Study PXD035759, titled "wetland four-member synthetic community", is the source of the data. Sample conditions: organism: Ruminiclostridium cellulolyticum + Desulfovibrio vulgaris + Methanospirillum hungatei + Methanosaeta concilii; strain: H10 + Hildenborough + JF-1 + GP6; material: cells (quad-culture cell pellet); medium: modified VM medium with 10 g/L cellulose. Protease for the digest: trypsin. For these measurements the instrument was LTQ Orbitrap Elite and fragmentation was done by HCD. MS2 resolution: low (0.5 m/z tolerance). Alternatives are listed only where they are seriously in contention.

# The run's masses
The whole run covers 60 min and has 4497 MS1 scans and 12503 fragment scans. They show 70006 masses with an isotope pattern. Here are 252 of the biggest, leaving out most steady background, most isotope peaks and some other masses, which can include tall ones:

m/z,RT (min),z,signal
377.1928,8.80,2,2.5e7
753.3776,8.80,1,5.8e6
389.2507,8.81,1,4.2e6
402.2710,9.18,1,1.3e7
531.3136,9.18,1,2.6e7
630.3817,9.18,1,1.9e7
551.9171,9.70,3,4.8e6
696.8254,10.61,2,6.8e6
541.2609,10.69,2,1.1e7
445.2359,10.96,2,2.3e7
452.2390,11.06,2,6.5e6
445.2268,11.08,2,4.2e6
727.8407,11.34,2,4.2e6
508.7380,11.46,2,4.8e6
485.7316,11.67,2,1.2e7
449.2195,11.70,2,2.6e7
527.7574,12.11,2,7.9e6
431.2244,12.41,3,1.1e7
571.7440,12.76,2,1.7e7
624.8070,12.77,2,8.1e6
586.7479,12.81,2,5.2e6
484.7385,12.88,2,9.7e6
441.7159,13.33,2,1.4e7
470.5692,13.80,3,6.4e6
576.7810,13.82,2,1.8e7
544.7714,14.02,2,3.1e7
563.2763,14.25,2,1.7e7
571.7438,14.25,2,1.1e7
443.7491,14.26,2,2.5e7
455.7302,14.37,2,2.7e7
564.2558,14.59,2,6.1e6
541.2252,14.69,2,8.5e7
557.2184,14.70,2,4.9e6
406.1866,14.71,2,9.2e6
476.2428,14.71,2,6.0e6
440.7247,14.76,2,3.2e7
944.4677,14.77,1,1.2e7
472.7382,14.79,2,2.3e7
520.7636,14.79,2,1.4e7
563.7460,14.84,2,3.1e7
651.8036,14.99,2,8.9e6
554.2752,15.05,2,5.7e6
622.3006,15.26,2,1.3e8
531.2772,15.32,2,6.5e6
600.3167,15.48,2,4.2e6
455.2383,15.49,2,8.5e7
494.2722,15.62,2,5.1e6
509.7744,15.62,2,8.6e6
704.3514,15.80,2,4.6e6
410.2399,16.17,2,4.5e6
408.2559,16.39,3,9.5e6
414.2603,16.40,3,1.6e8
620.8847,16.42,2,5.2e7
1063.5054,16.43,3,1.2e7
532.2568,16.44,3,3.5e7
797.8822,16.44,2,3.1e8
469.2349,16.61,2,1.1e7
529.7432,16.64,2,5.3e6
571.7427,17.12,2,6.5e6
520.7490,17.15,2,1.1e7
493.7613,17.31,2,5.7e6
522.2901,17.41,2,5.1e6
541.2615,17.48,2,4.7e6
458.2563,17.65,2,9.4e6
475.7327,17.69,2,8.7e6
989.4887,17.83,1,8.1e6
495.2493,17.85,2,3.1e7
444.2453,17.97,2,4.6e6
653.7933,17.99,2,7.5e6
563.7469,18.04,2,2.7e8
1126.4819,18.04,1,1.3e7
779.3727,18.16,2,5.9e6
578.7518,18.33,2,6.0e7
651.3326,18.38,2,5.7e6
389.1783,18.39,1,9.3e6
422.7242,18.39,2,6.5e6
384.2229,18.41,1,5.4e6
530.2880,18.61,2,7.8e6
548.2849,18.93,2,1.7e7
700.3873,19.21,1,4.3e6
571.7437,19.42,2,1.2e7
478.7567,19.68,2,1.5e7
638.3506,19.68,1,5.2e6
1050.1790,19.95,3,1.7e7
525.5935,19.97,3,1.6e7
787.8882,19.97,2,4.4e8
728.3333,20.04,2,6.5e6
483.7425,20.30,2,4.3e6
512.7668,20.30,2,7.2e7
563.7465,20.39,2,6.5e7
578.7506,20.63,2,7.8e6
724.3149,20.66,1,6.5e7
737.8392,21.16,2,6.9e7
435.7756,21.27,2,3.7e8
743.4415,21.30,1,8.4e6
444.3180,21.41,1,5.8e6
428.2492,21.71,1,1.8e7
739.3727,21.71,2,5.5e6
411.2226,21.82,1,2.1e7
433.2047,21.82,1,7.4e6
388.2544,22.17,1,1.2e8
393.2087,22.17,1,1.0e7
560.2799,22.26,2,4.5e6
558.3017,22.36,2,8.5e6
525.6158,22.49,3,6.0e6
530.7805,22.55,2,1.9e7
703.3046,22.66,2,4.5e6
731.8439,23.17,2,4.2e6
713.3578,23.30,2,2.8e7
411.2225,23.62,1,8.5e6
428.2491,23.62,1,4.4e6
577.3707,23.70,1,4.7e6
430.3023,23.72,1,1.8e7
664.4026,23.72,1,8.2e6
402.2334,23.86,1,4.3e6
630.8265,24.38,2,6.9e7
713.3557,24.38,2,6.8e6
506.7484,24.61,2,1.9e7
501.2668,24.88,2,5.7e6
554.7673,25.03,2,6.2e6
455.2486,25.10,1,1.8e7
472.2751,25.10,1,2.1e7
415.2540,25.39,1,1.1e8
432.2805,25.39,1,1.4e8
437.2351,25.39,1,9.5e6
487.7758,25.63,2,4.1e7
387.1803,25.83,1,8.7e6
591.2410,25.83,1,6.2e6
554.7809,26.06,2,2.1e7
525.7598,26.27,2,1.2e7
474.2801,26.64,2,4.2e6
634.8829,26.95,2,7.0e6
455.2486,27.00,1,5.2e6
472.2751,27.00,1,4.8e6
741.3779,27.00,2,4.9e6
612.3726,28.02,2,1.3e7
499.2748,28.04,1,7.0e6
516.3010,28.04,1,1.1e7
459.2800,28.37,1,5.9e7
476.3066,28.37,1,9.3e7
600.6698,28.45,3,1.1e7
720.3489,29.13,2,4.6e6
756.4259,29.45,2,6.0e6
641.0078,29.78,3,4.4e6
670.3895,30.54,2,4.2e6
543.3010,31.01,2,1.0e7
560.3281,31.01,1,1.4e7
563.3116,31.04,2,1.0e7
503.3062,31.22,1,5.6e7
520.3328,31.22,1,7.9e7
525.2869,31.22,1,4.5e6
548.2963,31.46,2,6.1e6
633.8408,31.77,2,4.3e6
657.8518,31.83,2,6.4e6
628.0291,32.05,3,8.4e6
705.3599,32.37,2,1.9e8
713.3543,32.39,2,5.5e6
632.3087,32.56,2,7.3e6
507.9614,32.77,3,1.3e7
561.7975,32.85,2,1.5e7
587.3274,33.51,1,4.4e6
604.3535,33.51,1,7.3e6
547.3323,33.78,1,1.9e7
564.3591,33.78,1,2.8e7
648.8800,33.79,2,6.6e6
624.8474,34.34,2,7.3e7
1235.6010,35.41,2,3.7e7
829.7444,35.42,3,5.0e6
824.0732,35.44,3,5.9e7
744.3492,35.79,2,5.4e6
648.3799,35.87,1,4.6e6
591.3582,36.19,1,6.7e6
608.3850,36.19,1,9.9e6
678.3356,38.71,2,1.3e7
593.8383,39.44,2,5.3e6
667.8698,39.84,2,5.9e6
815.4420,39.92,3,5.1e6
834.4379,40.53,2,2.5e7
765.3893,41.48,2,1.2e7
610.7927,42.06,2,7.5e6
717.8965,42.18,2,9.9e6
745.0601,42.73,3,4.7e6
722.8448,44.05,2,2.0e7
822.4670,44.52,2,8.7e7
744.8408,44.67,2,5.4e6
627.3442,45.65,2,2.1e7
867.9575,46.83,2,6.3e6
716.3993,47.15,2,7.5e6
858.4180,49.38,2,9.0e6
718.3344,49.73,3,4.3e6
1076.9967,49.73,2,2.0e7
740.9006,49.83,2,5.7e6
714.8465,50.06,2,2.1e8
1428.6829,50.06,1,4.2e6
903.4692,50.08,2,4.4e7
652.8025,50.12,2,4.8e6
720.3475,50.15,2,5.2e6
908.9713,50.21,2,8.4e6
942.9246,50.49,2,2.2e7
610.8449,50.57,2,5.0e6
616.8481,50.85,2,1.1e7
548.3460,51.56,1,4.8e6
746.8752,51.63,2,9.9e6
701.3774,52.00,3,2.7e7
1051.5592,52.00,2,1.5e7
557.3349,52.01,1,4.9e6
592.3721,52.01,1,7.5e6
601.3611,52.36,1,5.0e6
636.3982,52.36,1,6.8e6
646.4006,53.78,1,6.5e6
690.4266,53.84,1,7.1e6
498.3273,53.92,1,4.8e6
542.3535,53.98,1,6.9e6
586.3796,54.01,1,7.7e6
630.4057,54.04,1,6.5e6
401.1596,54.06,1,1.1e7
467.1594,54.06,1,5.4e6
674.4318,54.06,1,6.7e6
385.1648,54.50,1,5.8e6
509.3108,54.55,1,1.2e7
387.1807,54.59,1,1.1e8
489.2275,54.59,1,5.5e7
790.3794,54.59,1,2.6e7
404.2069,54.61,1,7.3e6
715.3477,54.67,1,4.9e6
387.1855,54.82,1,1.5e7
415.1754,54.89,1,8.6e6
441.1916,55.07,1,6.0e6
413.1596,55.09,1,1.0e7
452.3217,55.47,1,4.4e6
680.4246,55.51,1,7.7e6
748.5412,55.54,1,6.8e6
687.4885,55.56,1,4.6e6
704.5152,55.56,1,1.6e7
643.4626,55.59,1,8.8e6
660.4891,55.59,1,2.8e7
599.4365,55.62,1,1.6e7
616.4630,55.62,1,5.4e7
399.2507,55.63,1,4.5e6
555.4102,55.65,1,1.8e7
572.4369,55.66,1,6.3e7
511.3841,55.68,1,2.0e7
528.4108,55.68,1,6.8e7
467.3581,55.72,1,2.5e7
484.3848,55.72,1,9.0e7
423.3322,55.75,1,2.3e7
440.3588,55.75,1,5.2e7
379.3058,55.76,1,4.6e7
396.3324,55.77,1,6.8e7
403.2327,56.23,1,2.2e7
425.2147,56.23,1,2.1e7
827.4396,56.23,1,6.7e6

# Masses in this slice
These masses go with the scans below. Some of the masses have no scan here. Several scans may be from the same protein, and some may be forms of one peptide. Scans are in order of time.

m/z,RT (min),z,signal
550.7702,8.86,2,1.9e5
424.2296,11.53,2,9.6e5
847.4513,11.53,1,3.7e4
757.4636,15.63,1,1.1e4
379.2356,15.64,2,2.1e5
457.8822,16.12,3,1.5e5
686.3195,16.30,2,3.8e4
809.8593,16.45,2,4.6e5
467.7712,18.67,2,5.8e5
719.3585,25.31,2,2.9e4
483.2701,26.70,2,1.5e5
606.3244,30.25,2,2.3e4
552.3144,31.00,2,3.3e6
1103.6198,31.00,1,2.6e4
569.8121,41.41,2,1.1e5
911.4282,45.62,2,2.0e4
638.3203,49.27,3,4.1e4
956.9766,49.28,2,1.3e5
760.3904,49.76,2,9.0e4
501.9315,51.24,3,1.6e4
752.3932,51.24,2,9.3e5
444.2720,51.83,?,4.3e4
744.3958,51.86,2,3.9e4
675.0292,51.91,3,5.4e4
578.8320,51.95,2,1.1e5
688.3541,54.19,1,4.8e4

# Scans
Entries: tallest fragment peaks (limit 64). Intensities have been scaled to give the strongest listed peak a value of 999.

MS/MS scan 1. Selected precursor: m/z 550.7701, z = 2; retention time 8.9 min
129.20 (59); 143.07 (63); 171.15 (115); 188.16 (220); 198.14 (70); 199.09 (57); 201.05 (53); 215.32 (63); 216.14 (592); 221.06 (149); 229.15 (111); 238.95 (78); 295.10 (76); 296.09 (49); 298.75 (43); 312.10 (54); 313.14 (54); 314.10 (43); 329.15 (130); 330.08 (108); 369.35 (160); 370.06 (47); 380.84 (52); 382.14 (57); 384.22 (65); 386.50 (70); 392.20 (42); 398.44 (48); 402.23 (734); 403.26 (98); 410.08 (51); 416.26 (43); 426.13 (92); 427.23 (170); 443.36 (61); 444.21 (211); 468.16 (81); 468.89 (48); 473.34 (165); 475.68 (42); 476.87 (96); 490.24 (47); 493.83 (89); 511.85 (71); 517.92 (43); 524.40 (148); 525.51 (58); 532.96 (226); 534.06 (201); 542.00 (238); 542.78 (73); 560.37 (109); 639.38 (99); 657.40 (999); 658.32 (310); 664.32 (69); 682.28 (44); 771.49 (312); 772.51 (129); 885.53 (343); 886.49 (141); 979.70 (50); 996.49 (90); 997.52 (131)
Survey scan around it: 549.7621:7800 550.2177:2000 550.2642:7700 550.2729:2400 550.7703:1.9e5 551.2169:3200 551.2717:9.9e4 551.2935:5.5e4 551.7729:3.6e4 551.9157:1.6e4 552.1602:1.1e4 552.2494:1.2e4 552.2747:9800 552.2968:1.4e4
Ions assigned: y4 = 402.23 | y5 +A = 473.34 | y6 +S = 560.37 | y7 +P = 657.40 | y7++ = 329.15 | y8 +N = 771.49 | y9 +N = 885.53 | y9++ = 443.36 | y10++ +T = 493.83 | b2 +NT = 216.14 | b4 +NN = 444.21 | y1-H2O = 129.20 | y4-H2O = 384.22 | y7-H2O = 639.38 | b2-H2O = 198.14 | b3-H2O = 312.10 | b3-NH3 = 313.14 | b4-H2O = 426.13 | b4-NH3 = 427.23 | b7-NH3 = 682.28 | a2 = 188.16 | a4 = 416.26 | precursor-H2O++ = 542.00 | y4 isotope = 403.26 | y7 isotope = 658.32 | y8 isotope = 772.51 | y9 isotope = 886.49
Best match: NTNNPSAPGTK
ID confidence: 0.99
Runners-up: none found
Protein: Aspartokinase (Ccel_0528, B8I6L8)

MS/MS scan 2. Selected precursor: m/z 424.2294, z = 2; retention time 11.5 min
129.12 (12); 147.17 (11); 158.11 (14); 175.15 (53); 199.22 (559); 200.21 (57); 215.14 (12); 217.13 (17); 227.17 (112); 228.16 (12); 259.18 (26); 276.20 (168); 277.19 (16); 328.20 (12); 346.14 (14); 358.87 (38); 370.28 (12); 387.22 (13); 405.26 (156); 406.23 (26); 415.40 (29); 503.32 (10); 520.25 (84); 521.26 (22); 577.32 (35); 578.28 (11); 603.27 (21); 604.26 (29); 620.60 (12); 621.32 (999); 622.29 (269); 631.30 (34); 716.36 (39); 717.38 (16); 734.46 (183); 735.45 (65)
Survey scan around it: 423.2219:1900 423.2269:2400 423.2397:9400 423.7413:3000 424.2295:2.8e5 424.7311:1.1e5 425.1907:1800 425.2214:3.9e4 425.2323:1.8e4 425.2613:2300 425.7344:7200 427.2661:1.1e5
Ions assigned: y1 +R = 175.15 | y2 +T = 276.20 | y3 +E = 405.26 | y4 +D = 520.25 | y5 +T = 621.32 | y6 +I = 734.46 | b2 +II = 227.17 | y2-NH3 = 259.18 | y5-H2O = 603.27 | y5-NH3 = 604.26 | y6-H2O = 716.36 | y6-H2O++ = 358.87 | a2 = 199.22 | y3 isotope = 406.23 | y4 isotope = 521.26 | y5 isotope = 622.29 | y6 isotope = 735.45
Best match: IITDETR
ID confidence: 0.99
Runners-up: none found
Protein: Ketol-acid reductoisomerase (NADP(+)) (ilvC, B8I1T8)

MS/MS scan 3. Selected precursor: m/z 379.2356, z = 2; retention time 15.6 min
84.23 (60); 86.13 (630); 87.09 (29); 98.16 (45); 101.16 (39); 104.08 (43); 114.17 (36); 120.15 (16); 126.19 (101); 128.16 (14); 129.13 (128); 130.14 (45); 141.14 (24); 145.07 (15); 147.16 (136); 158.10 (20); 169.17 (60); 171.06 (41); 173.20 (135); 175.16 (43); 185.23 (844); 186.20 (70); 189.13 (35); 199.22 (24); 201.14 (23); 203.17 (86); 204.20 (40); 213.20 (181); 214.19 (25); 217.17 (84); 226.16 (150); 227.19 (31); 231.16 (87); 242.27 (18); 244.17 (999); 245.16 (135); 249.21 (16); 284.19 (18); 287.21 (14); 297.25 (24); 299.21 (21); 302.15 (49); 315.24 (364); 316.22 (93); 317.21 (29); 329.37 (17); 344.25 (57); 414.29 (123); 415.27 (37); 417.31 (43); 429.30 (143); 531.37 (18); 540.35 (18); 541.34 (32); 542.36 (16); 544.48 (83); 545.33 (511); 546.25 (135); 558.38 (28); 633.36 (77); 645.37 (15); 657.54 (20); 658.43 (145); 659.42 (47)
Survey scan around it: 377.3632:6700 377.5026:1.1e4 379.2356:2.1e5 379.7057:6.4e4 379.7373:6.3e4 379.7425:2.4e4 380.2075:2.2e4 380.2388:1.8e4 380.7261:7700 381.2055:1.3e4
Ions assigned: y1 +K = 147.16 | y2 +P = 244.17 | y3 +A = 315.24 | y4 +V = 414.29 | y5 +M = 545.33 | y6 +I = 658.43 | b2 +VI = 213.20 | b3 +M = 344.25 | y1-H2O = 129.13 | y2-H2O = 226.16 | y3-H2O = 297.25 | a2 = 185.23 | L/I immonium = 86.13 | M immonium = 104.08 | y5 isotope = 546.25 | y6 isotope = 659.42
Best match: VIMVAPK
ID confidence: 0.99
Runners-up: none found
Protein: Ketol-acid reductoisomerase (NADP(+)) (ilvC, B8I1T8)

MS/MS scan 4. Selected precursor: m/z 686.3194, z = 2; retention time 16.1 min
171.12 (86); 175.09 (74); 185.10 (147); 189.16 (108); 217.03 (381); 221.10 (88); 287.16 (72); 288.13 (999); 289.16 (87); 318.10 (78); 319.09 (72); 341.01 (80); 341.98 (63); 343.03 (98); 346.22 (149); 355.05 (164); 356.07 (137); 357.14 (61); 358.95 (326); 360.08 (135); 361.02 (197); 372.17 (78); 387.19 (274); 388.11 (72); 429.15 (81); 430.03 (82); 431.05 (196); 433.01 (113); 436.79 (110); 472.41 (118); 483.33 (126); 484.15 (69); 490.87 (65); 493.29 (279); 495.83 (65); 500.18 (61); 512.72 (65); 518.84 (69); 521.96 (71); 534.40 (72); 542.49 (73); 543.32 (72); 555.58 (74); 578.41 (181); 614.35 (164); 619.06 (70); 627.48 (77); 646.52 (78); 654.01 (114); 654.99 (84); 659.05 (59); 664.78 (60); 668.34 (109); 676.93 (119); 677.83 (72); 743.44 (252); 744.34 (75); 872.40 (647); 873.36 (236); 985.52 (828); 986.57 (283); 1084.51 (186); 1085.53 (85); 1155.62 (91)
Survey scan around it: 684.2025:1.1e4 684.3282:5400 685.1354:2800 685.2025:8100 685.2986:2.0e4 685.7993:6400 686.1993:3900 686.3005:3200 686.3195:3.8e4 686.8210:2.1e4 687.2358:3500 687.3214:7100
Ions assigned: y1 +R = 175.09 | y2 +N = 289.16 | y3 +G = 346.22 | y4 +H = 483.33 | y5 +M = 614.35 | y6 +E = 743.44 | y6++ = 372.17 | y7 +E = 872.40 | y7++ = 436.79 | y8 +I = 985.52 | y8++ = 493.29 | y9 +V = 1084.51 | y10 +A = 1155.62 | y10++ = 578.41 | b2 +SE = 217.03 | b3 +A = 288.13 | b4 +V = 387.19 | b5 +I = 500.18 | a2 = 189.16 | b4 isotope = 388.11 | y6 isotope = 744.34 | y7 isotope = 873.36 | y8 isotope = 986.57 | y9 isotope = 1085.53
Best match: SEAVIEEMHGNR
ID confidence: 0.99
Runners-up: none found
Protein: DNA gyrase subunit A (gyrA, B8I2A6)

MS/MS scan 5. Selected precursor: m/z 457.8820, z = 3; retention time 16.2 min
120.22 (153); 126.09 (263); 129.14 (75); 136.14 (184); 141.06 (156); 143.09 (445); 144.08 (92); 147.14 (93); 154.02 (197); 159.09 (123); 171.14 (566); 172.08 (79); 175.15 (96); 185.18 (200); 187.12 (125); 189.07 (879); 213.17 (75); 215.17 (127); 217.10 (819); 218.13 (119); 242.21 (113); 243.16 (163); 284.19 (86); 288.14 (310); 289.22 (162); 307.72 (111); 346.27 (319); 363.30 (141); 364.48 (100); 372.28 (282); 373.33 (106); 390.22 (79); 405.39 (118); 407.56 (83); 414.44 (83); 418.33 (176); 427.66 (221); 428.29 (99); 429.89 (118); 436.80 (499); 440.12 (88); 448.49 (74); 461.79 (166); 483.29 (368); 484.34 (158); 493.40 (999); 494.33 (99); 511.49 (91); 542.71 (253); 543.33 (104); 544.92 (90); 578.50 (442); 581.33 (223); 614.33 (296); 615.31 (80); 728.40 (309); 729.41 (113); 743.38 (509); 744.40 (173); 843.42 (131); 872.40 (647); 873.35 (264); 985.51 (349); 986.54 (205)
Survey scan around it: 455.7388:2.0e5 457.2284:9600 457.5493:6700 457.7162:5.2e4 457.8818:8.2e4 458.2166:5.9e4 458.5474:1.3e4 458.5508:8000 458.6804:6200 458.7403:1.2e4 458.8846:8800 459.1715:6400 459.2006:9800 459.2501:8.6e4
Same neutral mass as scan 4, at another charge and at about the same time. Shared peaks include scan 4's y5, y6, y6++, y7, y7++, y8, y8++ and y10++.
Ions assigned: y1 +R = 175.15 | y2 +N = 289.22 | y3 +G = 346.27 | y4 +H = 483.29 | y5 +M = 614.33 | y5++ = 307.72 | y6 +E = 743.38 | y6++ = 372.28 | y7 +E = 872.40 | y7++ = 436.80 | y8 +I = 985.51 | y8++ = 493.40 | y10++ +AV = 578.50 | b2 +SE = 217.10 | b3 +A = 288.14 | y6-H2O++ = 363.30 | a2 = 189.07 | y9++ or b10++ = 542.71 | y4 isotope = 484.34 | y5 isotope = 615.31 | y6 isotope = 744.40 | y7 isotope = 873.35 | y8 isotope = 986.54
Best match: SEAVIEEMHGNR
ID confidence: 0.99
Runners-up: none found
Protein: DNA gyrase subunit A (gyrA, B8I2A6)

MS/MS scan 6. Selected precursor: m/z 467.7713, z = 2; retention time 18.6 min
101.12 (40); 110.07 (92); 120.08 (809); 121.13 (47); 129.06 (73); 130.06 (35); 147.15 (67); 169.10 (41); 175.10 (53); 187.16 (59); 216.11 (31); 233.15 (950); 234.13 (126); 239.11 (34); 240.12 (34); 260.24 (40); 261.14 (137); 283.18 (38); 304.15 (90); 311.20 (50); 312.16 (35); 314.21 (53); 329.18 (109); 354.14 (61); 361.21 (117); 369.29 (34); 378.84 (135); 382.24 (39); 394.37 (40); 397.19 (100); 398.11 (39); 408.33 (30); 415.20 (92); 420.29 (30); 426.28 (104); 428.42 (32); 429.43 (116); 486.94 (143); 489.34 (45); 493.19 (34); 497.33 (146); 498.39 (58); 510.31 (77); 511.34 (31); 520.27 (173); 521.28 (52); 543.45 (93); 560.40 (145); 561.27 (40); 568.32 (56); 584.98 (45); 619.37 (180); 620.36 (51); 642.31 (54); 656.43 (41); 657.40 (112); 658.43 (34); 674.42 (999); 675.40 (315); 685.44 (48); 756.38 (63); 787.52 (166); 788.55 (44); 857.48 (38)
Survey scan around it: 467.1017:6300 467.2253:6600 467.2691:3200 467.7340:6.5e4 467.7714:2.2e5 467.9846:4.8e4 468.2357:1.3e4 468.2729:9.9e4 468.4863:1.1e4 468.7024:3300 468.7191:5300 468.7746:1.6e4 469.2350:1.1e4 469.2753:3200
Ions assigned: y1 +K = 147.15 | y2 +I = 260.24 | y3 +T = 361.21 | y4 +Q = 489.34 | y5 +A = 560.40 | y6 +N = 674.42 | y7 +I = 787.52 | y7++ = 394.37 | b2 +FI = 261.14 | y5-NH3 = 543.45 | y6-H2O = 656.43 | a2 = 233.15 | b6-H2O or y6-NH3 = 657.40 | y5 isotope = 561.27
Best match: FINAQTIK
ID confidence: 0.99
Runners-up: none found
Protein: Putative phage major capsid protein (Ccel_3291, B8I124)

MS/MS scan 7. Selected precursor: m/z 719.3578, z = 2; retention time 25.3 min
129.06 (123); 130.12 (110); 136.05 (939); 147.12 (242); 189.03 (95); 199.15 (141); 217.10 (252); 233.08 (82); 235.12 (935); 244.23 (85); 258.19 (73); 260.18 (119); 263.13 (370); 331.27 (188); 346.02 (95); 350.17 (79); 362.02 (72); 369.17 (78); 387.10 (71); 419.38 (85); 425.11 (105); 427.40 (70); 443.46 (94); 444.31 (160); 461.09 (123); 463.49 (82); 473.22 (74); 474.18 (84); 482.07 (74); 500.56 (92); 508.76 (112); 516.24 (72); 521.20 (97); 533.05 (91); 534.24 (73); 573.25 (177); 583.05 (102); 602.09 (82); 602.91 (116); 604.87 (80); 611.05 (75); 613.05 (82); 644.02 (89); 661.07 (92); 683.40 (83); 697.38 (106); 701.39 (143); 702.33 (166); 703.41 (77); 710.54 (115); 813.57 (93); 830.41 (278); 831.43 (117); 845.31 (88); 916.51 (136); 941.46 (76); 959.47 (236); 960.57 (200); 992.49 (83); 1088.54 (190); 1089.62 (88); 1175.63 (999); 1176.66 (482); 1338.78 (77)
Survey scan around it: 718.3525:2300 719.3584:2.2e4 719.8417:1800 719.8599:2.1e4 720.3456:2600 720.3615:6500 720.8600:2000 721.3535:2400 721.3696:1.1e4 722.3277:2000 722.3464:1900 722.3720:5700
Ions assigned: y1 +K = 147.12 | y2 +I = 260.18 | y3 +A = 331.27 | y4 +I = 444.31 | y5 +E = 573.25 | y6 +E = 702.33 | y7 +Q = 830.41 | y8 +E = 959.47 | y9 +E = 1088.54 | y10 +S = 1175.63 | y11 +Y = 1338.78 | b2 +VY = 263.13 | b3 +S = 350.17 | y1-H2O = 129.06 | y4-NH3 = 427.40 | y8-H2O = 941.46 | a2 = 235.12 | precursor-H2O++ = 710.54 | Y immonium = 136.05 | y6 isotope = 703.41 | y7 isotope = 831.43 | y9 isotope = 1089.62 | y10 isotope = 1176.66
Best match: VYSEEQEEIAIK
ID confidence: 0.99
Runners-up: none found
Protein: DNA-directed RNA polymerase subunit beta (rpoB, B8I5N2)

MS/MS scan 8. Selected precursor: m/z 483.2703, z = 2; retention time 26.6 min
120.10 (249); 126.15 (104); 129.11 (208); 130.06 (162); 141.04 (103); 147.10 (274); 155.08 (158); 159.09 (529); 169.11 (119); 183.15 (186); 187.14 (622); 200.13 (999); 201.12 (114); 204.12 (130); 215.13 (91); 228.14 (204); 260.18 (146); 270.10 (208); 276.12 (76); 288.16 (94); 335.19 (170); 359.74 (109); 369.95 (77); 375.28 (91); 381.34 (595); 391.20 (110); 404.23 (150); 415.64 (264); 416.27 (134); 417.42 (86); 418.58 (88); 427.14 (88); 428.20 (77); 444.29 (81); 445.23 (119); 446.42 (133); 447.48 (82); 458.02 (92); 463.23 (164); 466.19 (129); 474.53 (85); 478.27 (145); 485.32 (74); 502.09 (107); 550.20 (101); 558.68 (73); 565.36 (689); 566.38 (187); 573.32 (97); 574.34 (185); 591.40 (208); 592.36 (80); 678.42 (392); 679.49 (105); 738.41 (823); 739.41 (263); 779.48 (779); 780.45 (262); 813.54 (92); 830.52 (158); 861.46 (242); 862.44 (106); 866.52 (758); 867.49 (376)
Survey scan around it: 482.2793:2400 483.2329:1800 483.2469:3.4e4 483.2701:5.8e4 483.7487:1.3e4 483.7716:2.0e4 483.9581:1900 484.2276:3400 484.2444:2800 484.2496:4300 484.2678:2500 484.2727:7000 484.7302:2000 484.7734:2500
Ions assigned: y1 +K = 147.10 | y3 +ML = 391.20 | y4 +S = 478.27 | y5 +S = 565.36 | y6 +I = 678.42 | y7 +T = 779.48 | y8 +S = 866.52 | b2 +VS = 187.14 | b3 +T = 288.16 | y1-H2O = 129.11 | b2-H2O = 169.11 | b3-H2O = 270.10 | a2 = 159.09 | a3 or y2 = 260.18 | precursor-H2O++ = 474.53 | y5 isotope = 566.38 | y6 isotope = 679.49 | y7 isotope = 780.45 | y8 isotope = 867.49
Best match: VSTISSMLK
ID confidence: 0.99
Runners-up: none found
Protein: LytR/CpsA/Psr regulator C-terminal domain-containing protein (Ccel_1365, B8I1C1)

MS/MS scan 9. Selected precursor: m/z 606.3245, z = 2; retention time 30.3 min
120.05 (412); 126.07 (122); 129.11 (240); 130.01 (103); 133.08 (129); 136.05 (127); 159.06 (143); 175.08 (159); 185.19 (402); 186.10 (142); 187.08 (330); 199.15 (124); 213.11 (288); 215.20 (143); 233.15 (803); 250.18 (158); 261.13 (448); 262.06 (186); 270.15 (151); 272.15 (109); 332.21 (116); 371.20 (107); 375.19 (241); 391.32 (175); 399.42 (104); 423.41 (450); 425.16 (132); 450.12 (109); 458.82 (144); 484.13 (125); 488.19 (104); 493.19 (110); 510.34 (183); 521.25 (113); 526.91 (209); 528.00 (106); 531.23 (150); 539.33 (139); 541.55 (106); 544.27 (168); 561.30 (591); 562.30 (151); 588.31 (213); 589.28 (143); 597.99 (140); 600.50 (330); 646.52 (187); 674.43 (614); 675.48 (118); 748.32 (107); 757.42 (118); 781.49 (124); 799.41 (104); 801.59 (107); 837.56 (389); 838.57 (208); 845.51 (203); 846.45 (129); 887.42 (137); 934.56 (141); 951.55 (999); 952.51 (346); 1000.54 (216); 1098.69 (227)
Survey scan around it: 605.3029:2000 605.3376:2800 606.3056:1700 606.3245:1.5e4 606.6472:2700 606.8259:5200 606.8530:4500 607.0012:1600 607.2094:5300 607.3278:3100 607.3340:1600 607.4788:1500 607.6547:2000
Ions assigned: y4 = 332.21 | y6 +TQ = 561.30 | y7 +I = 674.43 | y8 +Y = 837.56 | y9 +N = 951.55 | y10 +F = 1098.69 | b3 +IFN = 375.19 | y1-H2O = 129.11 | y6-NH3 = 544.27 | b4-NH3 = 521.25 | a2 = 233.15 | a4 = 510.34 | y3 or b2 = 261.13 | b8-NH3 or y9-NH3 = 934.56 | F immonium = 120.05 | Y immonium = 136.05 | y6 isotope = 562.30 | y7 isotope = 675.48 | y8 isotope = 838.57 | y9 isotope = 952.51
Best match: IFNYITQAGGK
ID confidence: 0.99
Runners-up: none found
Protein: Ferritin (Ccel_0043, B8I3V4)

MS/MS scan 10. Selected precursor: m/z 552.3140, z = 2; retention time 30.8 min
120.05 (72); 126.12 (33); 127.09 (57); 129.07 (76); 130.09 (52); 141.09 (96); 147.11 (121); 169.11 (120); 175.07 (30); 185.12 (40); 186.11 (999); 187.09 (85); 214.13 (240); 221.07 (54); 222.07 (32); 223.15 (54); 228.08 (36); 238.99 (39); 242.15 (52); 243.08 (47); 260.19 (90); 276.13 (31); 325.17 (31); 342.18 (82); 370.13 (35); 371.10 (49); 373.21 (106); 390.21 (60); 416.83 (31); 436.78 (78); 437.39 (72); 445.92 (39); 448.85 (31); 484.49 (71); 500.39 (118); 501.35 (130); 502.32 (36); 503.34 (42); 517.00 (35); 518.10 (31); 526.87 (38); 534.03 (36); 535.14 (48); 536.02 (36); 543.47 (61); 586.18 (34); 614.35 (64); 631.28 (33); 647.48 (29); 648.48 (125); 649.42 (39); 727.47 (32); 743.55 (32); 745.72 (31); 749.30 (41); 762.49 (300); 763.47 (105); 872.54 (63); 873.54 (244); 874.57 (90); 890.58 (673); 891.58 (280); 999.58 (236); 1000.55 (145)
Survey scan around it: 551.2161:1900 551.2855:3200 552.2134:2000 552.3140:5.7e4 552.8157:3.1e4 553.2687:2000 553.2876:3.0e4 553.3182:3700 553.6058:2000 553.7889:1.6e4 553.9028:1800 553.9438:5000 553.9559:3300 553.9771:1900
Ions assigned: y1 +K = 147.11 | y2 +L = 260.19 | y3 +L = 373.21 | y4 +Q = 501.35 | y5 +F = 648.48 | y6 +N = 762.49 | y7 +Q = 890.58 | y7++ = 445.92 | b2 +NV = 214.13 | b3 +Q = 342.18 | y1-H2O = 129.07 | y7-H2O = 872.54 | y7-NH3 = 873.54 | b3-NH3 = 325.17 | b5-NH3 = 586.18 | a2 = 186.11 | precursor-H2O++ = 543.47 | F immonium = 120.05 | y4 isotope = 502.32 | y5 isotope = 649.42 | y6 isotope = 763.47 | y7-NH3 isotope = 874.57 | y7 isotope = 891.58
Best match: NVQNFQLLK
ID confidence: 0.99
Runners-up: none found
Protein: Phospho-2-dehydro-3-deoxyheptonate aldolase (Ccel_2880, B8I874)

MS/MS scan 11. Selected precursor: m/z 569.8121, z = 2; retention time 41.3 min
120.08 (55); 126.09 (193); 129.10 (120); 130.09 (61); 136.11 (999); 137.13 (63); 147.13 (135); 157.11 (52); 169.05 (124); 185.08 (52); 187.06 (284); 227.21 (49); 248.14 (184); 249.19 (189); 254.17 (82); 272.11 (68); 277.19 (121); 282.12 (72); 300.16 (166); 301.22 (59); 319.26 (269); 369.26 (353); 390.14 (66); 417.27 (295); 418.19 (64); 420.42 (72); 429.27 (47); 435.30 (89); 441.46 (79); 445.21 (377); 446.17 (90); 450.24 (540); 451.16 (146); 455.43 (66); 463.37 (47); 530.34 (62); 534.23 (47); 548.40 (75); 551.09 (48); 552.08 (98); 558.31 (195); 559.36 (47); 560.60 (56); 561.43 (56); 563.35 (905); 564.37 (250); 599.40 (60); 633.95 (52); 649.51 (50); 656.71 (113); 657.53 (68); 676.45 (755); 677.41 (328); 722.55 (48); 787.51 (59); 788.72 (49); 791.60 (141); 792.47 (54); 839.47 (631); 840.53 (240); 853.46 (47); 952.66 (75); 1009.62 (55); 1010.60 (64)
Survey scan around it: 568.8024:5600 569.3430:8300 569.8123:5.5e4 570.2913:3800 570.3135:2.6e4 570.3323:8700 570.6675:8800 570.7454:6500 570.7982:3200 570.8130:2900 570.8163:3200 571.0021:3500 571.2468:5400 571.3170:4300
Ions assigned: y1 +K = 147.13 | y2 +T = 248.14 | y3 +A = 319.26 | y4 +M = 450.24 | y5 +I = 563.35 | y6 +L = 676.45 | y7 +Y = 839.47 | y7++ = 420.42 | y8 +L = 952.66 | y9 +G = 1009.62 | b2 +EG = 187.06 | b3 +L = 300.16 | b4 +Y = 463.37 | y1-H2O = 129.10 | b2-H2O = 169.05 | b3-H2O = 282.12 | b4-H2O = 445.21 | b5-H2O = 558.31 | a3 = 272.11 | a4 = 435.30 | a5 = 548.40 | Y immonium = 136.11 | b4-H2O isotope = 446.17 | y4 isotope = 451.16 | b5-H2O isotope = 559.36 | y5 isotope = 564.37 | y6 isotope = 677.41 | y7 isotope = 840.53
Best match: EGLYLIMATK
ID confidence: 0.99
Runners-up: none found
Protein: DNA gyrase subunit A (gyrA, B8I2A6)

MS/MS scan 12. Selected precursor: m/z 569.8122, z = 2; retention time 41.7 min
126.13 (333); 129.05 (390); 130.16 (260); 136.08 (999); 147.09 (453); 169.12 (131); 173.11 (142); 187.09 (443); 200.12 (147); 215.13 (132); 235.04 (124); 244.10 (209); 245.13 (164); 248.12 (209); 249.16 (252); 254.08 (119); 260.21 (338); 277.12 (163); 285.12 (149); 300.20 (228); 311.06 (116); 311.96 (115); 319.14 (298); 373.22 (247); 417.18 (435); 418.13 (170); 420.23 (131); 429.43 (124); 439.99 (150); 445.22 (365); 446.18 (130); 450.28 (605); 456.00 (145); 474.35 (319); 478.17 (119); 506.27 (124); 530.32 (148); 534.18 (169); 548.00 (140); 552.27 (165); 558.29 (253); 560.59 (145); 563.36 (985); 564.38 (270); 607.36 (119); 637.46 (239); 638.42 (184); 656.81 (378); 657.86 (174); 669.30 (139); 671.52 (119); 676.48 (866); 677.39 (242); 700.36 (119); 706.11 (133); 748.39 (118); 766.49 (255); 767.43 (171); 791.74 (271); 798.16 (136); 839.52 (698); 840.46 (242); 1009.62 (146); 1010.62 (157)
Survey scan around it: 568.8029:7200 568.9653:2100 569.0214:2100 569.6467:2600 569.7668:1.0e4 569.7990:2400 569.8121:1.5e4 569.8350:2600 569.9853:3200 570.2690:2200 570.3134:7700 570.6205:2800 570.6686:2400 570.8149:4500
The same precursor as scan 11 and at about the same time. Shared peaks include that scan's y2, y3, y4, y5, y6, y7, y7++ and y9.
Ions assigned: y1 +K = 147.09 | y2 +T = 248.12 | y3 +A = 319.14 | y4 +M = 450.28 | y5 +I = 563.36 | y6 +L = 676.48 | y7 +Y = 839.52 | y7++ = 420.23 | y9 +GL = 1009.62 | b2 +EG = 187.09 | b3 +L = 300.20 | y1-H2O = 129.05 | b2-H2O = 169.12 | b4-H2O = 445.22 | b5-H2O = 558.29 | Y immonium = 136.08 | b4-H2O isotope = 446.18 | y5 isotope = 564.38 | y6 isotope = 677.39 | y7 isotope = 840.46
Best match: EGLYLIMATK
ID confidence: 0.99
Runners-up: none found
Protein: DNA gyrase subunit A (gyrA, B8I2A6)

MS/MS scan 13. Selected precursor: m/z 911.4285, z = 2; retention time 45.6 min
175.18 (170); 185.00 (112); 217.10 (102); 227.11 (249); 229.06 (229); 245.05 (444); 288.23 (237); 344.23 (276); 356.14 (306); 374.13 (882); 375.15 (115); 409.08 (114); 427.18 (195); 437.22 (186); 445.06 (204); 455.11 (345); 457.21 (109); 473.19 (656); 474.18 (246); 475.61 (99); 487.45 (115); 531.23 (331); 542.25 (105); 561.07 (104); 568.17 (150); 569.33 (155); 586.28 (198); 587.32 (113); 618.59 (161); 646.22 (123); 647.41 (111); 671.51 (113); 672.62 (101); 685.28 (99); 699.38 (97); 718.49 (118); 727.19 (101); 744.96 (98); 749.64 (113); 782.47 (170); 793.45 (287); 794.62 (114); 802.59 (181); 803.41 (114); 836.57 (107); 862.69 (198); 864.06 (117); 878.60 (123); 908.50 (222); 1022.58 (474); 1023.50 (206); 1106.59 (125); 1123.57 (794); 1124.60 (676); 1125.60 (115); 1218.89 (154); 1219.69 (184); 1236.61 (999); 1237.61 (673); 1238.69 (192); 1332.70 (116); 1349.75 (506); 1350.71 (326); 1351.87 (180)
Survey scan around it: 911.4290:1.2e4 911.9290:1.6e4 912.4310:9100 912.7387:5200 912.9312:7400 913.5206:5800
Ions assigned: y1 +R = 175.18 | y2 +L = 288.23 | y4 +NE = 531.23 | y5 +D = 646.22 | y6 +F = 793.45 | y7 +D = 908.50 | y8 +N = 1022.58 | y9 +T = 1123.57 | y10 +L = 1236.61 | y11 +I = 1349.75 | b2 +ED = 245.05 | b3 +E = 374.13 | b4 +V = 473.19 | b5 +I = 586.28 | b6 +L = 699.38 | y11-NH3 = 1332.70 | b2-H2O = 227.11 | b3-H2O = 356.14 | b7-H2O = 782.47 | a2 = 217.10 | b4-H2O or y7++ = 455.11 | b3 isotope = 375.15 | b4 isotope = 474.18 | y6 isotope = 794.62 | y8 isotope = 1023.50 | y9 isotope = 1124.60 | y10 isotope = 1237.61 | y11 isotope = 1350.71
Best match: EDEVILTNDFDNELR
ID confidence: 0.99
Runners-up: none found
Protein: DNA-directed RNA polymerase subunit beta (rpoB, B8I5N2)

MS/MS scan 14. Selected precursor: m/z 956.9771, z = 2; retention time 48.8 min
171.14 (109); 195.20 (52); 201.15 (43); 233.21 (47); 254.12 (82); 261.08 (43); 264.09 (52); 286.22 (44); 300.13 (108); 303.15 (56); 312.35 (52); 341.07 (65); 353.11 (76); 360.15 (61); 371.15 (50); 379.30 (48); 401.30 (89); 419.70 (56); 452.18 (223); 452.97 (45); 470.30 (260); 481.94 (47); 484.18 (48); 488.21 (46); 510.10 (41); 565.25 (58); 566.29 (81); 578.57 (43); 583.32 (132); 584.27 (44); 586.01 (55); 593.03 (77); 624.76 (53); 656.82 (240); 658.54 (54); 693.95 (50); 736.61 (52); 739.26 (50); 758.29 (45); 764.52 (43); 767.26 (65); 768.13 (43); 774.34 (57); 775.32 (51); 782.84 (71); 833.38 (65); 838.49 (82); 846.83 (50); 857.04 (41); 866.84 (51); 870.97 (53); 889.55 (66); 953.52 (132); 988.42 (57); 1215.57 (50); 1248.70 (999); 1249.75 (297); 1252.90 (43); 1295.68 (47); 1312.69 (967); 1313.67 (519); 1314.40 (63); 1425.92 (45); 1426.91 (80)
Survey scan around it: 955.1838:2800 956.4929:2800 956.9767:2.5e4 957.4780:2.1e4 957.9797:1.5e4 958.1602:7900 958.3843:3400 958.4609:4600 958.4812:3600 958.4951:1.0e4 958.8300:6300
Ions assigned: y3 +GAR = 303.15 | y7 = 838.49 | y8 +D = 953.52 | y10 +YV = 1215.57 | y11 +P = 1312.69 | y11++ = 656.82 | b2 +AV = 171.14 | b3 +E = 300.13 | b4 +T = 401.30 | b5 +S = 488.21 | y3-NH3 = 286.22 | y11-NH3 = 1295.68 | b5-H2O = 470.30 | b6-H2O = 583.32 | b6-H2O isotope = 584.27 | y11 isotope = 1313.67
Best match: AVETSIPYVDM[Oxidation]FQIGAR
ID confidence: 0.99
Runners-up: none found
Protein: Phospho-2-dehydro-3-deoxyheptonate aldolase (Ccel_2880, B8I874)

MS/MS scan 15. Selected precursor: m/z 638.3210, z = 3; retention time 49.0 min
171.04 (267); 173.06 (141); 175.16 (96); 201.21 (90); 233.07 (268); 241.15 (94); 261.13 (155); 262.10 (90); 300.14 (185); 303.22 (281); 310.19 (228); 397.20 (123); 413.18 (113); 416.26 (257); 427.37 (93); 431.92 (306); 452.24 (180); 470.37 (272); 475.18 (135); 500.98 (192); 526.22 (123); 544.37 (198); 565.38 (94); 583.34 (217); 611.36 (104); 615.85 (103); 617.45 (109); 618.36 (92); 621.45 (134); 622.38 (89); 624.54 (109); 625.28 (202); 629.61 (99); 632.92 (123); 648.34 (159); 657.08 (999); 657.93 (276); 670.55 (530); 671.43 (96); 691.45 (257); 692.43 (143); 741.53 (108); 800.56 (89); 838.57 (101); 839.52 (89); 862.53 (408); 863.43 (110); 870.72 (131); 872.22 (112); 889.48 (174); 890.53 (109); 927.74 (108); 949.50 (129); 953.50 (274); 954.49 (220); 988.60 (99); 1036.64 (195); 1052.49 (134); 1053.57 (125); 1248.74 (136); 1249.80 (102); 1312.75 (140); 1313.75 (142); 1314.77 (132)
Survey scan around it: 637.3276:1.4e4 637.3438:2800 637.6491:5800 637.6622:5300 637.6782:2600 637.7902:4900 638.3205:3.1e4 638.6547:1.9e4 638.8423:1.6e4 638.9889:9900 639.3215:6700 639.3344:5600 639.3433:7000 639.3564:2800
Same neutral mass as scan 14, at another charge and at about the same time. The peaks in common include that scan's b3, y3, y7, y8, y11 and y11++.
Ions assigned: y1 +R = 175.16 | y3 +GA = 303.22 | y4 +I = 416.26 | y5 +Q = 544.37 | y6 +F = 691.45 | y7 +M[Oxidation] = 838.57 | y8 +D = 953.50 | y9 +V = 1052.49 | y11 +PY = 1312.75 | y11++ = 657.08 | y15++ = 872.22 | b3 +AVE = 300.14 | b6-H2O = 583.34 | y6 isotope = 692.43 | y11 isotope = 1313.75
Best match: AVETSIPYVDM[Oxidation]FQIGAR
ID confidence: 0.99
Runners-up: none found
Protein: Phospho-2-dehydro-3-deoxyheptonate aldolase (Ccel_2880, B8I874)

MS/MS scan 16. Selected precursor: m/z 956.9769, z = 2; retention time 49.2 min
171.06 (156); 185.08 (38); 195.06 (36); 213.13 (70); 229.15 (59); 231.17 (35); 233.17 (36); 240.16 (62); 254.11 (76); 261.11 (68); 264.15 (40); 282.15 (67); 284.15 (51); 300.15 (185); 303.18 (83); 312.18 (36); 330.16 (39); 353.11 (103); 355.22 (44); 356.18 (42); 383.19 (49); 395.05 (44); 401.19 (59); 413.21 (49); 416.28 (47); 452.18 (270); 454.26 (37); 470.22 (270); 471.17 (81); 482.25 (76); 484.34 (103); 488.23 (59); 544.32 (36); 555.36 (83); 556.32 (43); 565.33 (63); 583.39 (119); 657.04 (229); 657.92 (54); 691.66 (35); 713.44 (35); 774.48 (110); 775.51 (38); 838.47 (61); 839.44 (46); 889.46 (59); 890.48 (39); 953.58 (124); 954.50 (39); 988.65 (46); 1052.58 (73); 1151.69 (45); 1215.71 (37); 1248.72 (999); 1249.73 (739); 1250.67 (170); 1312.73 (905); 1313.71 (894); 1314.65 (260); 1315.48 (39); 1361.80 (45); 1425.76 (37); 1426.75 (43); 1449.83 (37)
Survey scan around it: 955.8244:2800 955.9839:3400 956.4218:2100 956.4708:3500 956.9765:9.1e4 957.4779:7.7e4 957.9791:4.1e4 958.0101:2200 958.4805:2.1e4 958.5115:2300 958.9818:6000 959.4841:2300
Same precursor as scan 14 and at about the same time. The peaks in common include that scan's b4, b5, y3, y7, y8, y10, y11 and y11++.
Ions assigned: y3 +GAR = 303.18 | y4 +I = 416.28 | y5 +Q = 544.32 | y7 +M[Oxidation]F = 838.47 | y8 +D = 953.58 | y9 +V = 1052.58 | y10 +Y = 1215.71 | y11 +P = 1312.73 | y11++ = 657.04 | y12 +I = 1425.76 | y12++ = 713.44 | b2 +AV = 171.06 | b3 +E = 300.15 | b4 +T = 401.19 | b5 +S = 488.23 | y2-NH3 = 229.15 | b3-H2O = 282.15 | b4-H2O = 383.19 | b5-H2O = 470.22 | b6-H2O = 583.39 | b5-H2O isotope = 471.17 | y8 isotope = 954.50 | y11 isotope = 1313.71
Best match: AVETSIPYVDM[Oxidation]FQIGAR
ID confidence: 0.99
Runners-up: none found
Protein: Phospho-2-dehydro-3-deoxyheptonate aldolase (Ccel_2880, B8I874)

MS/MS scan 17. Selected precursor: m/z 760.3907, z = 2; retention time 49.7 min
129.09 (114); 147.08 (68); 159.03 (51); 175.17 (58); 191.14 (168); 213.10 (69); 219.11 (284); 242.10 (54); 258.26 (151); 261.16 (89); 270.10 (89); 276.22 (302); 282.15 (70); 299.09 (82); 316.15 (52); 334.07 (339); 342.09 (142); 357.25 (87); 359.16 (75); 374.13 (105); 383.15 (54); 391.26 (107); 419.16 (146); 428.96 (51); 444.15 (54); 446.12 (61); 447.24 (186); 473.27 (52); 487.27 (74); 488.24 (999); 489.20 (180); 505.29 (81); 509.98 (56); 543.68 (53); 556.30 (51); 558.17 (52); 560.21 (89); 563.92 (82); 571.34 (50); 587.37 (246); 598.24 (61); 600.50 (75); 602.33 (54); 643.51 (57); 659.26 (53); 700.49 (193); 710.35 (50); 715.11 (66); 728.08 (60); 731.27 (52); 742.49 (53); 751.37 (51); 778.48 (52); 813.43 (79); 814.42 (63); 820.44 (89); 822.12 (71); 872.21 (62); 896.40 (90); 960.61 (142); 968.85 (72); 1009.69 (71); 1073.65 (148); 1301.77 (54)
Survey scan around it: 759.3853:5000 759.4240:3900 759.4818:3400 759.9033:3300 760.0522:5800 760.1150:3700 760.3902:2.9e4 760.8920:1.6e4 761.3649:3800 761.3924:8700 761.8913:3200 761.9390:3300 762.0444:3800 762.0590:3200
Ions assigned: y1 +K = 147.08 | y2 +E = 276.22 | y3 +D = 391.26 | y4 +P = 488.24 | y5 +V = 587.37 | y6 +L = 700.49 | y7 +I = 813.43 | y8 +M[Oxidation] = 960.61 | y9 +I = 1073.65 | y11 +DI = 1301.77 | b2 +M[Oxidation]A = 219.11 | b3 +D = 334.07 | b4 +I = 447.24 | b5 +I = 560.21 | b7 +M[Oxidation]I = 820.44 | y1-H2O = 129.09 | y2-H2O = 258.26 | y3-NH3 = 374.13 | b3-H2O = 316.15 | a2 = 191.14 | a4 = 419.16 | y4 isotope = 489.20
Best match: M[Oxidation]ADIIM[Oxidation]ILVPDEK
ID confidence: 0.99
Runners-up: none found
Protein: Ketol-acid reductoisomerase (NADP(+)) (ilvC, B8I1T8)

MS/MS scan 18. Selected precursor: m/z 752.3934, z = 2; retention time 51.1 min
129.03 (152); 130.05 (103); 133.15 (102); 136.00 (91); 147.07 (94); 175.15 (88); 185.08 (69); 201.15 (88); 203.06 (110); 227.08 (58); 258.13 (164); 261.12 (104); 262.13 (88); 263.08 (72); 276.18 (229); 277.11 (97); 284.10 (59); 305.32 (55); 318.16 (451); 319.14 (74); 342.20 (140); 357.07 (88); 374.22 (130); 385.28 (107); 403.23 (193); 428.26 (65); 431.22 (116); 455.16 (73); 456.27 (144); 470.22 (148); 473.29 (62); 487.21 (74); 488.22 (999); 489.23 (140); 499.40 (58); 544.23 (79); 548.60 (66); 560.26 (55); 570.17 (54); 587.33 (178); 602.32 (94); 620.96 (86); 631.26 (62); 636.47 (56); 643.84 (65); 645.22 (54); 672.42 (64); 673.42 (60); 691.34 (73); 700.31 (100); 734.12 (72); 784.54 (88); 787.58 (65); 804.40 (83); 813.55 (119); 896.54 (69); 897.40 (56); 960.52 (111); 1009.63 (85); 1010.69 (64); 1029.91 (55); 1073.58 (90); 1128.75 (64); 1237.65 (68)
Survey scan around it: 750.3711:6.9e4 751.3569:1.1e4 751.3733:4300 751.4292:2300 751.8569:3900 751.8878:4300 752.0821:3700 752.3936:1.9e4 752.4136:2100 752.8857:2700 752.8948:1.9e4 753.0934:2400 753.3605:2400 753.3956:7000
Against scan 17, the neutral mass is about 15.99 Da lighter. The peaks in common include that scan's y1, y2, y4, y5, y6, y7, y8 and y9. Moved by the same mass: that scan's b2 to 203.06, b3 to 318.16, b4 to 431.22, b5 to 544.23, b7 to 804.40.
Ions assigned: y1 +K = 147.07 | y2 +E = 276.18 | y4 +PD = 488.22 | y5 +V = 587.33 | y6 +L = 700.31 | y7 +I = 813.55 | y8 +M[Oxidation] = 960.52 | y9 +I = 1073.58 | b2 +MA = 203.06 | b3 +D = 318.16 | b4 +I = 431.22 | b5 +I = 544.23 | b6 +M[Oxidation] = 691.34 | b7 +I = 804.40 | y1-H2O = 129.03 | y2-H2O = 258.13 | y3-NH3 = 374.22 | y4-H2O = 470.22 | b2-H2O = 185.08 | a2 = 175.15 | a4 = 403.23 | y4 isotope = 489.23
Best match: MADIIM[Oxidation]ILVPDEK
ID confidence: 0.99
Runners-up: none found
Protein: Ketol-acid reductoisomerase (NADP(+)) (ilvC, B8I1T8)

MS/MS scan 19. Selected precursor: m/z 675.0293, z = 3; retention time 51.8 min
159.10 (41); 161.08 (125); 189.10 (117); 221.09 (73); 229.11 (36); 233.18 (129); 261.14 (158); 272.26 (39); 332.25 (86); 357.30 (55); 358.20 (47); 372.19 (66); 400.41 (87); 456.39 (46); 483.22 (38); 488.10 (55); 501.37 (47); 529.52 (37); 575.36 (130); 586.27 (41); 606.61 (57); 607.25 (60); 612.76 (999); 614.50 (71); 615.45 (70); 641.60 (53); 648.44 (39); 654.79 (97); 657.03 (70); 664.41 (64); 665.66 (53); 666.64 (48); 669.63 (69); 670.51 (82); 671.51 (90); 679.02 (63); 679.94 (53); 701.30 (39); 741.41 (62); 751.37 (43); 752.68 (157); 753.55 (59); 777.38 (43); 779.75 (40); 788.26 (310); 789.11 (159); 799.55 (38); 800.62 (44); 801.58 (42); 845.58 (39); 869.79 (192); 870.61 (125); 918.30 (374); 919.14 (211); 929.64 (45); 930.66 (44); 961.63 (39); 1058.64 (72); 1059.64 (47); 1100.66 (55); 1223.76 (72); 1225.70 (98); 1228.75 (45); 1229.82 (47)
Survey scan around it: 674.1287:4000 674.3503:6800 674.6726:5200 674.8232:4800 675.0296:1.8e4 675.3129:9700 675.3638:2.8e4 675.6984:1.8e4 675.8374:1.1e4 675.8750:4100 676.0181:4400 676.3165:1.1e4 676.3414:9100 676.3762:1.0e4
Ions assigned: y4 = 501.37 | y5 +L = 614.50 | y6 +G = 671.51 | y7 +E = 800.62 | y8 +E = 929.64 | y9 +E = 1058.64 | y11 +GL = 1228.75 | y12++ +Q = 679.02 | y13++ +F = 752.68 | y14++ +A = 788.26 | y15++ +Y = 869.79 | y16++ +P = 918.30 | y17++ +S = 961.63 | b2 +TS = 189.10 | b9++ = 483.22 | b7-H2O = 777.38 | a2 = 161.08 | b11++ or y16+++ = 612.76 | y9 isotope = 1059.64
Best match: TSPYAFQGLEEEGLKLLK
ID confidence: 0.99
Runners-up: none found
Protein: Phospho-2-dehydro-3-deoxyheptonate aldolase (Ccel_2880, B8I874)

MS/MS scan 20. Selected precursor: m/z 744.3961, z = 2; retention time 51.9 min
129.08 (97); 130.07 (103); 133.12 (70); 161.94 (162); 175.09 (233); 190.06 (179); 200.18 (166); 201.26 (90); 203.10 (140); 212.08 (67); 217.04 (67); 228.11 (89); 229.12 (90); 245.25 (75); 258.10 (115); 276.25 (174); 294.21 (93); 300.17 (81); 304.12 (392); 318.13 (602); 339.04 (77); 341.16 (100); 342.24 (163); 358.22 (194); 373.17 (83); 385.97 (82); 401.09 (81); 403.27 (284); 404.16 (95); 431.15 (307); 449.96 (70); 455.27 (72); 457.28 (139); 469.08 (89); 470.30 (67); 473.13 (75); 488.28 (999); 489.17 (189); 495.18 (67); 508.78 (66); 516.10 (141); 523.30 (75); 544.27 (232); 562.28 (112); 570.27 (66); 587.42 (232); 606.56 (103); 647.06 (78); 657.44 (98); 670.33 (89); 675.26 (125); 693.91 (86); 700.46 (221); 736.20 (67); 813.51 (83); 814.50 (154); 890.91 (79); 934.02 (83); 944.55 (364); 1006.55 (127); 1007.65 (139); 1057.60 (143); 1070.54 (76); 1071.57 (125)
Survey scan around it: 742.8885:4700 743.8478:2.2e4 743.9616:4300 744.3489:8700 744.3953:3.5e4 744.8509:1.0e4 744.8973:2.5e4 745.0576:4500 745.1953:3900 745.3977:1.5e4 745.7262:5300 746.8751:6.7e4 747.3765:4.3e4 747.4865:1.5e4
Relative to scan 18, this peptide measures about 15.99 Da lighter. Recurring here: that scan's b3, b4, b5, y2, y4, y5, y6 and y7. Moved by the same mass: scan 18's b6 to 675.26, y8 to 944.55, y9 to 1057.60.
Ions assigned: y2 +EK = 276.25 | y4 +PD = 488.28 | y5 +V = 587.42 | y6 +L = 700.46 | y7 +I = 813.51 | y8 +M = 944.55 | y9 +I = 1057.60 | b2 +MA = 203.10 | b3 +D = 318.13 | b4 +I = 431.15 | b5 +I = 544.27 | b6 +M = 675.26 | y1-H2O = 129.08 | y1-NH3 = 130.07 | y3-H2O = 373.17 | y5-NH3 = 570.27 | b3-H2O = 300.17 | a2 = 175.09 | a4 = 403.27 | y4 isotope = 489.17
Best match: MADIIMILVPDEK
ID confidence: 0.99
Runners-up: none found
Protein: Ketol-acid reductoisomerase (NADP(+)) (ilvC, B8I1T8)

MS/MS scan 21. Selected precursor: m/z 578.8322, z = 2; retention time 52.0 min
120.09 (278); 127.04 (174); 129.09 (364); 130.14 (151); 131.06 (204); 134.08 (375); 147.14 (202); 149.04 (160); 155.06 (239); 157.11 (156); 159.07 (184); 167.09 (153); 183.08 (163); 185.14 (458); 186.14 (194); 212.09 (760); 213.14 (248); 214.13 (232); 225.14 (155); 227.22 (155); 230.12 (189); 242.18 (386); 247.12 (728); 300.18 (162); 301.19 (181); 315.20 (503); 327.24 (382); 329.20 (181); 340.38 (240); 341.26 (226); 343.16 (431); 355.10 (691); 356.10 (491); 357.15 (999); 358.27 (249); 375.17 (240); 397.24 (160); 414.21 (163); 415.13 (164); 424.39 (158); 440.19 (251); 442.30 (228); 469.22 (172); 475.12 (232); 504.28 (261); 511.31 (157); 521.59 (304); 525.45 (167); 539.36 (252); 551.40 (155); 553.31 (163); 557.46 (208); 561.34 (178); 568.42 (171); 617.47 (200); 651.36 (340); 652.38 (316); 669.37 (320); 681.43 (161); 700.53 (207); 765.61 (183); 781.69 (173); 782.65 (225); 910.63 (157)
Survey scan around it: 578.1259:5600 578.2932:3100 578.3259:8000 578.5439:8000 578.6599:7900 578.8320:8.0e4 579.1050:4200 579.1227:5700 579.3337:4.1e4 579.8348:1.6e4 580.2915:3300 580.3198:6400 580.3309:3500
Ions assigned: y1 +D = 134.08 | y2 +L = 247.12 | y3 +Q = 375.17 | b2 +GT = 159.07 | b3 +A = 230.12 | b4 +I = 343.16 | b5 +V = 442.30 | b7 +NL = 669.37 | y3-H2O = 357.15 | b3-H2O = 212.09 | b6-NH3 = 539.36 | b7-H2O = 651.36 | a2 = 131.06 | a4 = 315.20 | y3-H2O isotope = 358.27
Best match: GTAIVNLLQLD
ID confidence: 0.99
Runners-up: none found
Protein: DNA gyrase subunit A (gyrA, B8I2A6)

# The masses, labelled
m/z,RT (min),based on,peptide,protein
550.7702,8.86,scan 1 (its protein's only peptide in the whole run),NTNNPSAPGTK,Aspartokinase (B8I6L8) (rests on one peptide)
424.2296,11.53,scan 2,IITDETR,ilvC
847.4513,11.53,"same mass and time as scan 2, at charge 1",IITDETR,ilvC
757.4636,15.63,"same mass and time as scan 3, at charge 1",VIMVAPK,ilvC
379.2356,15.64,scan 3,VIMVAPK,ilvC
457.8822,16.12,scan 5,SEAVIEEMHGNR,gyrA
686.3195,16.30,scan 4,SEAVIEEMHGNR,gyrA
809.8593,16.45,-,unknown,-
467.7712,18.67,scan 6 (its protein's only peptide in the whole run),FINAQTIK,Putative phage major capsid protein (B8I124) (rests on one peptide)
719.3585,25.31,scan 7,VYSEEQEEIAIK,rpoB
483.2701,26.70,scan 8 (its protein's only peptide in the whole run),VSTISSMLK,LytR/CpsA/Psr regulator C-terminal domain-containing protein (B8I1C1) (rests on one peptide)
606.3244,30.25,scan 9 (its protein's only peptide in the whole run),IFNYITQAGGK,Ferritin (B8I3V4) (rests on one peptide)
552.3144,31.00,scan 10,NVQNFQLLK,Phospho-2-dehydro-3-deoxyheptonate aldolase (B8I874)
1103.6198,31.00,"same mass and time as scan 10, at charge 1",NVQNFQLLK,Phospho-2-dehydro-3-deoxyheptonate aldolase (B8I874)
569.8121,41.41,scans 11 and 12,EGLYLIMATK,gyrA
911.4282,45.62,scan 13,EDEVILTNDFDNELR,rpoB
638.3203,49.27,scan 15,AVETSIPYVDM[Oxidation]FQIGAR,Phospho-2-dehydro-3-deoxyheptonate aldolase (B8I874)
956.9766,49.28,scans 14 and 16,AVETSIPYVDM[Oxidation]FQIGAR,Phospho-2-dehydro-3-deoxyheptonate aldolase (B8I874)
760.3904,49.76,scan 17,M[Oxidation]ADIIM[Oxidation]ILVPDEK,ilvC
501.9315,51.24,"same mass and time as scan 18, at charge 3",MADIIM[Oxidation]ILVPDEK,ilvC
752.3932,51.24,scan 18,MADIIM[Oxidation]ILVPDEK,ilvC
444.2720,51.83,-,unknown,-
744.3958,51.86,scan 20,MADIIMILVPDEK,ilvC
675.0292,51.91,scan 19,TSPYAFQGLEEEGLKLLK,Phospho-2-dehydro-3-deoxyheptonate aldolase (B8I874)
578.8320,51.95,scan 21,GTAIVNLLQLD,gyrA
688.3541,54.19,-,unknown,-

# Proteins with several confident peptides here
- Scans 2, 3, 17, 18 and 20: 3 peptides of Ketol-acid reductoisomerase (NADP(+)) (ilvC, B8I1T8). These scans cover residues 73-85, 125-131 and 266-272 of its 331 residues.
- Scans 4, 5, 11, 12 and 21: 3 peptides of DNA gyrase subunit A (gyrA, B8I2A6). These scans cover residues 246-257, 589-599 and 615-624 of its 840 residues.
- Scans 7 and 13: 2 peptides of DNA-directed RNA polymerase subunit beta (rpoB, B8I5N2). These scans cover residues 1155-1166 and 1184-1198 of its 1246 residues.
- Scans 10, 14, 15, 16 and 19: 3 peptides of Phospho-2-dehydro-3-deoxyheptonate aldolase (Ccel_2880, B8I874). These scans cover residues 134-151 and 170-195 of its 341 residues.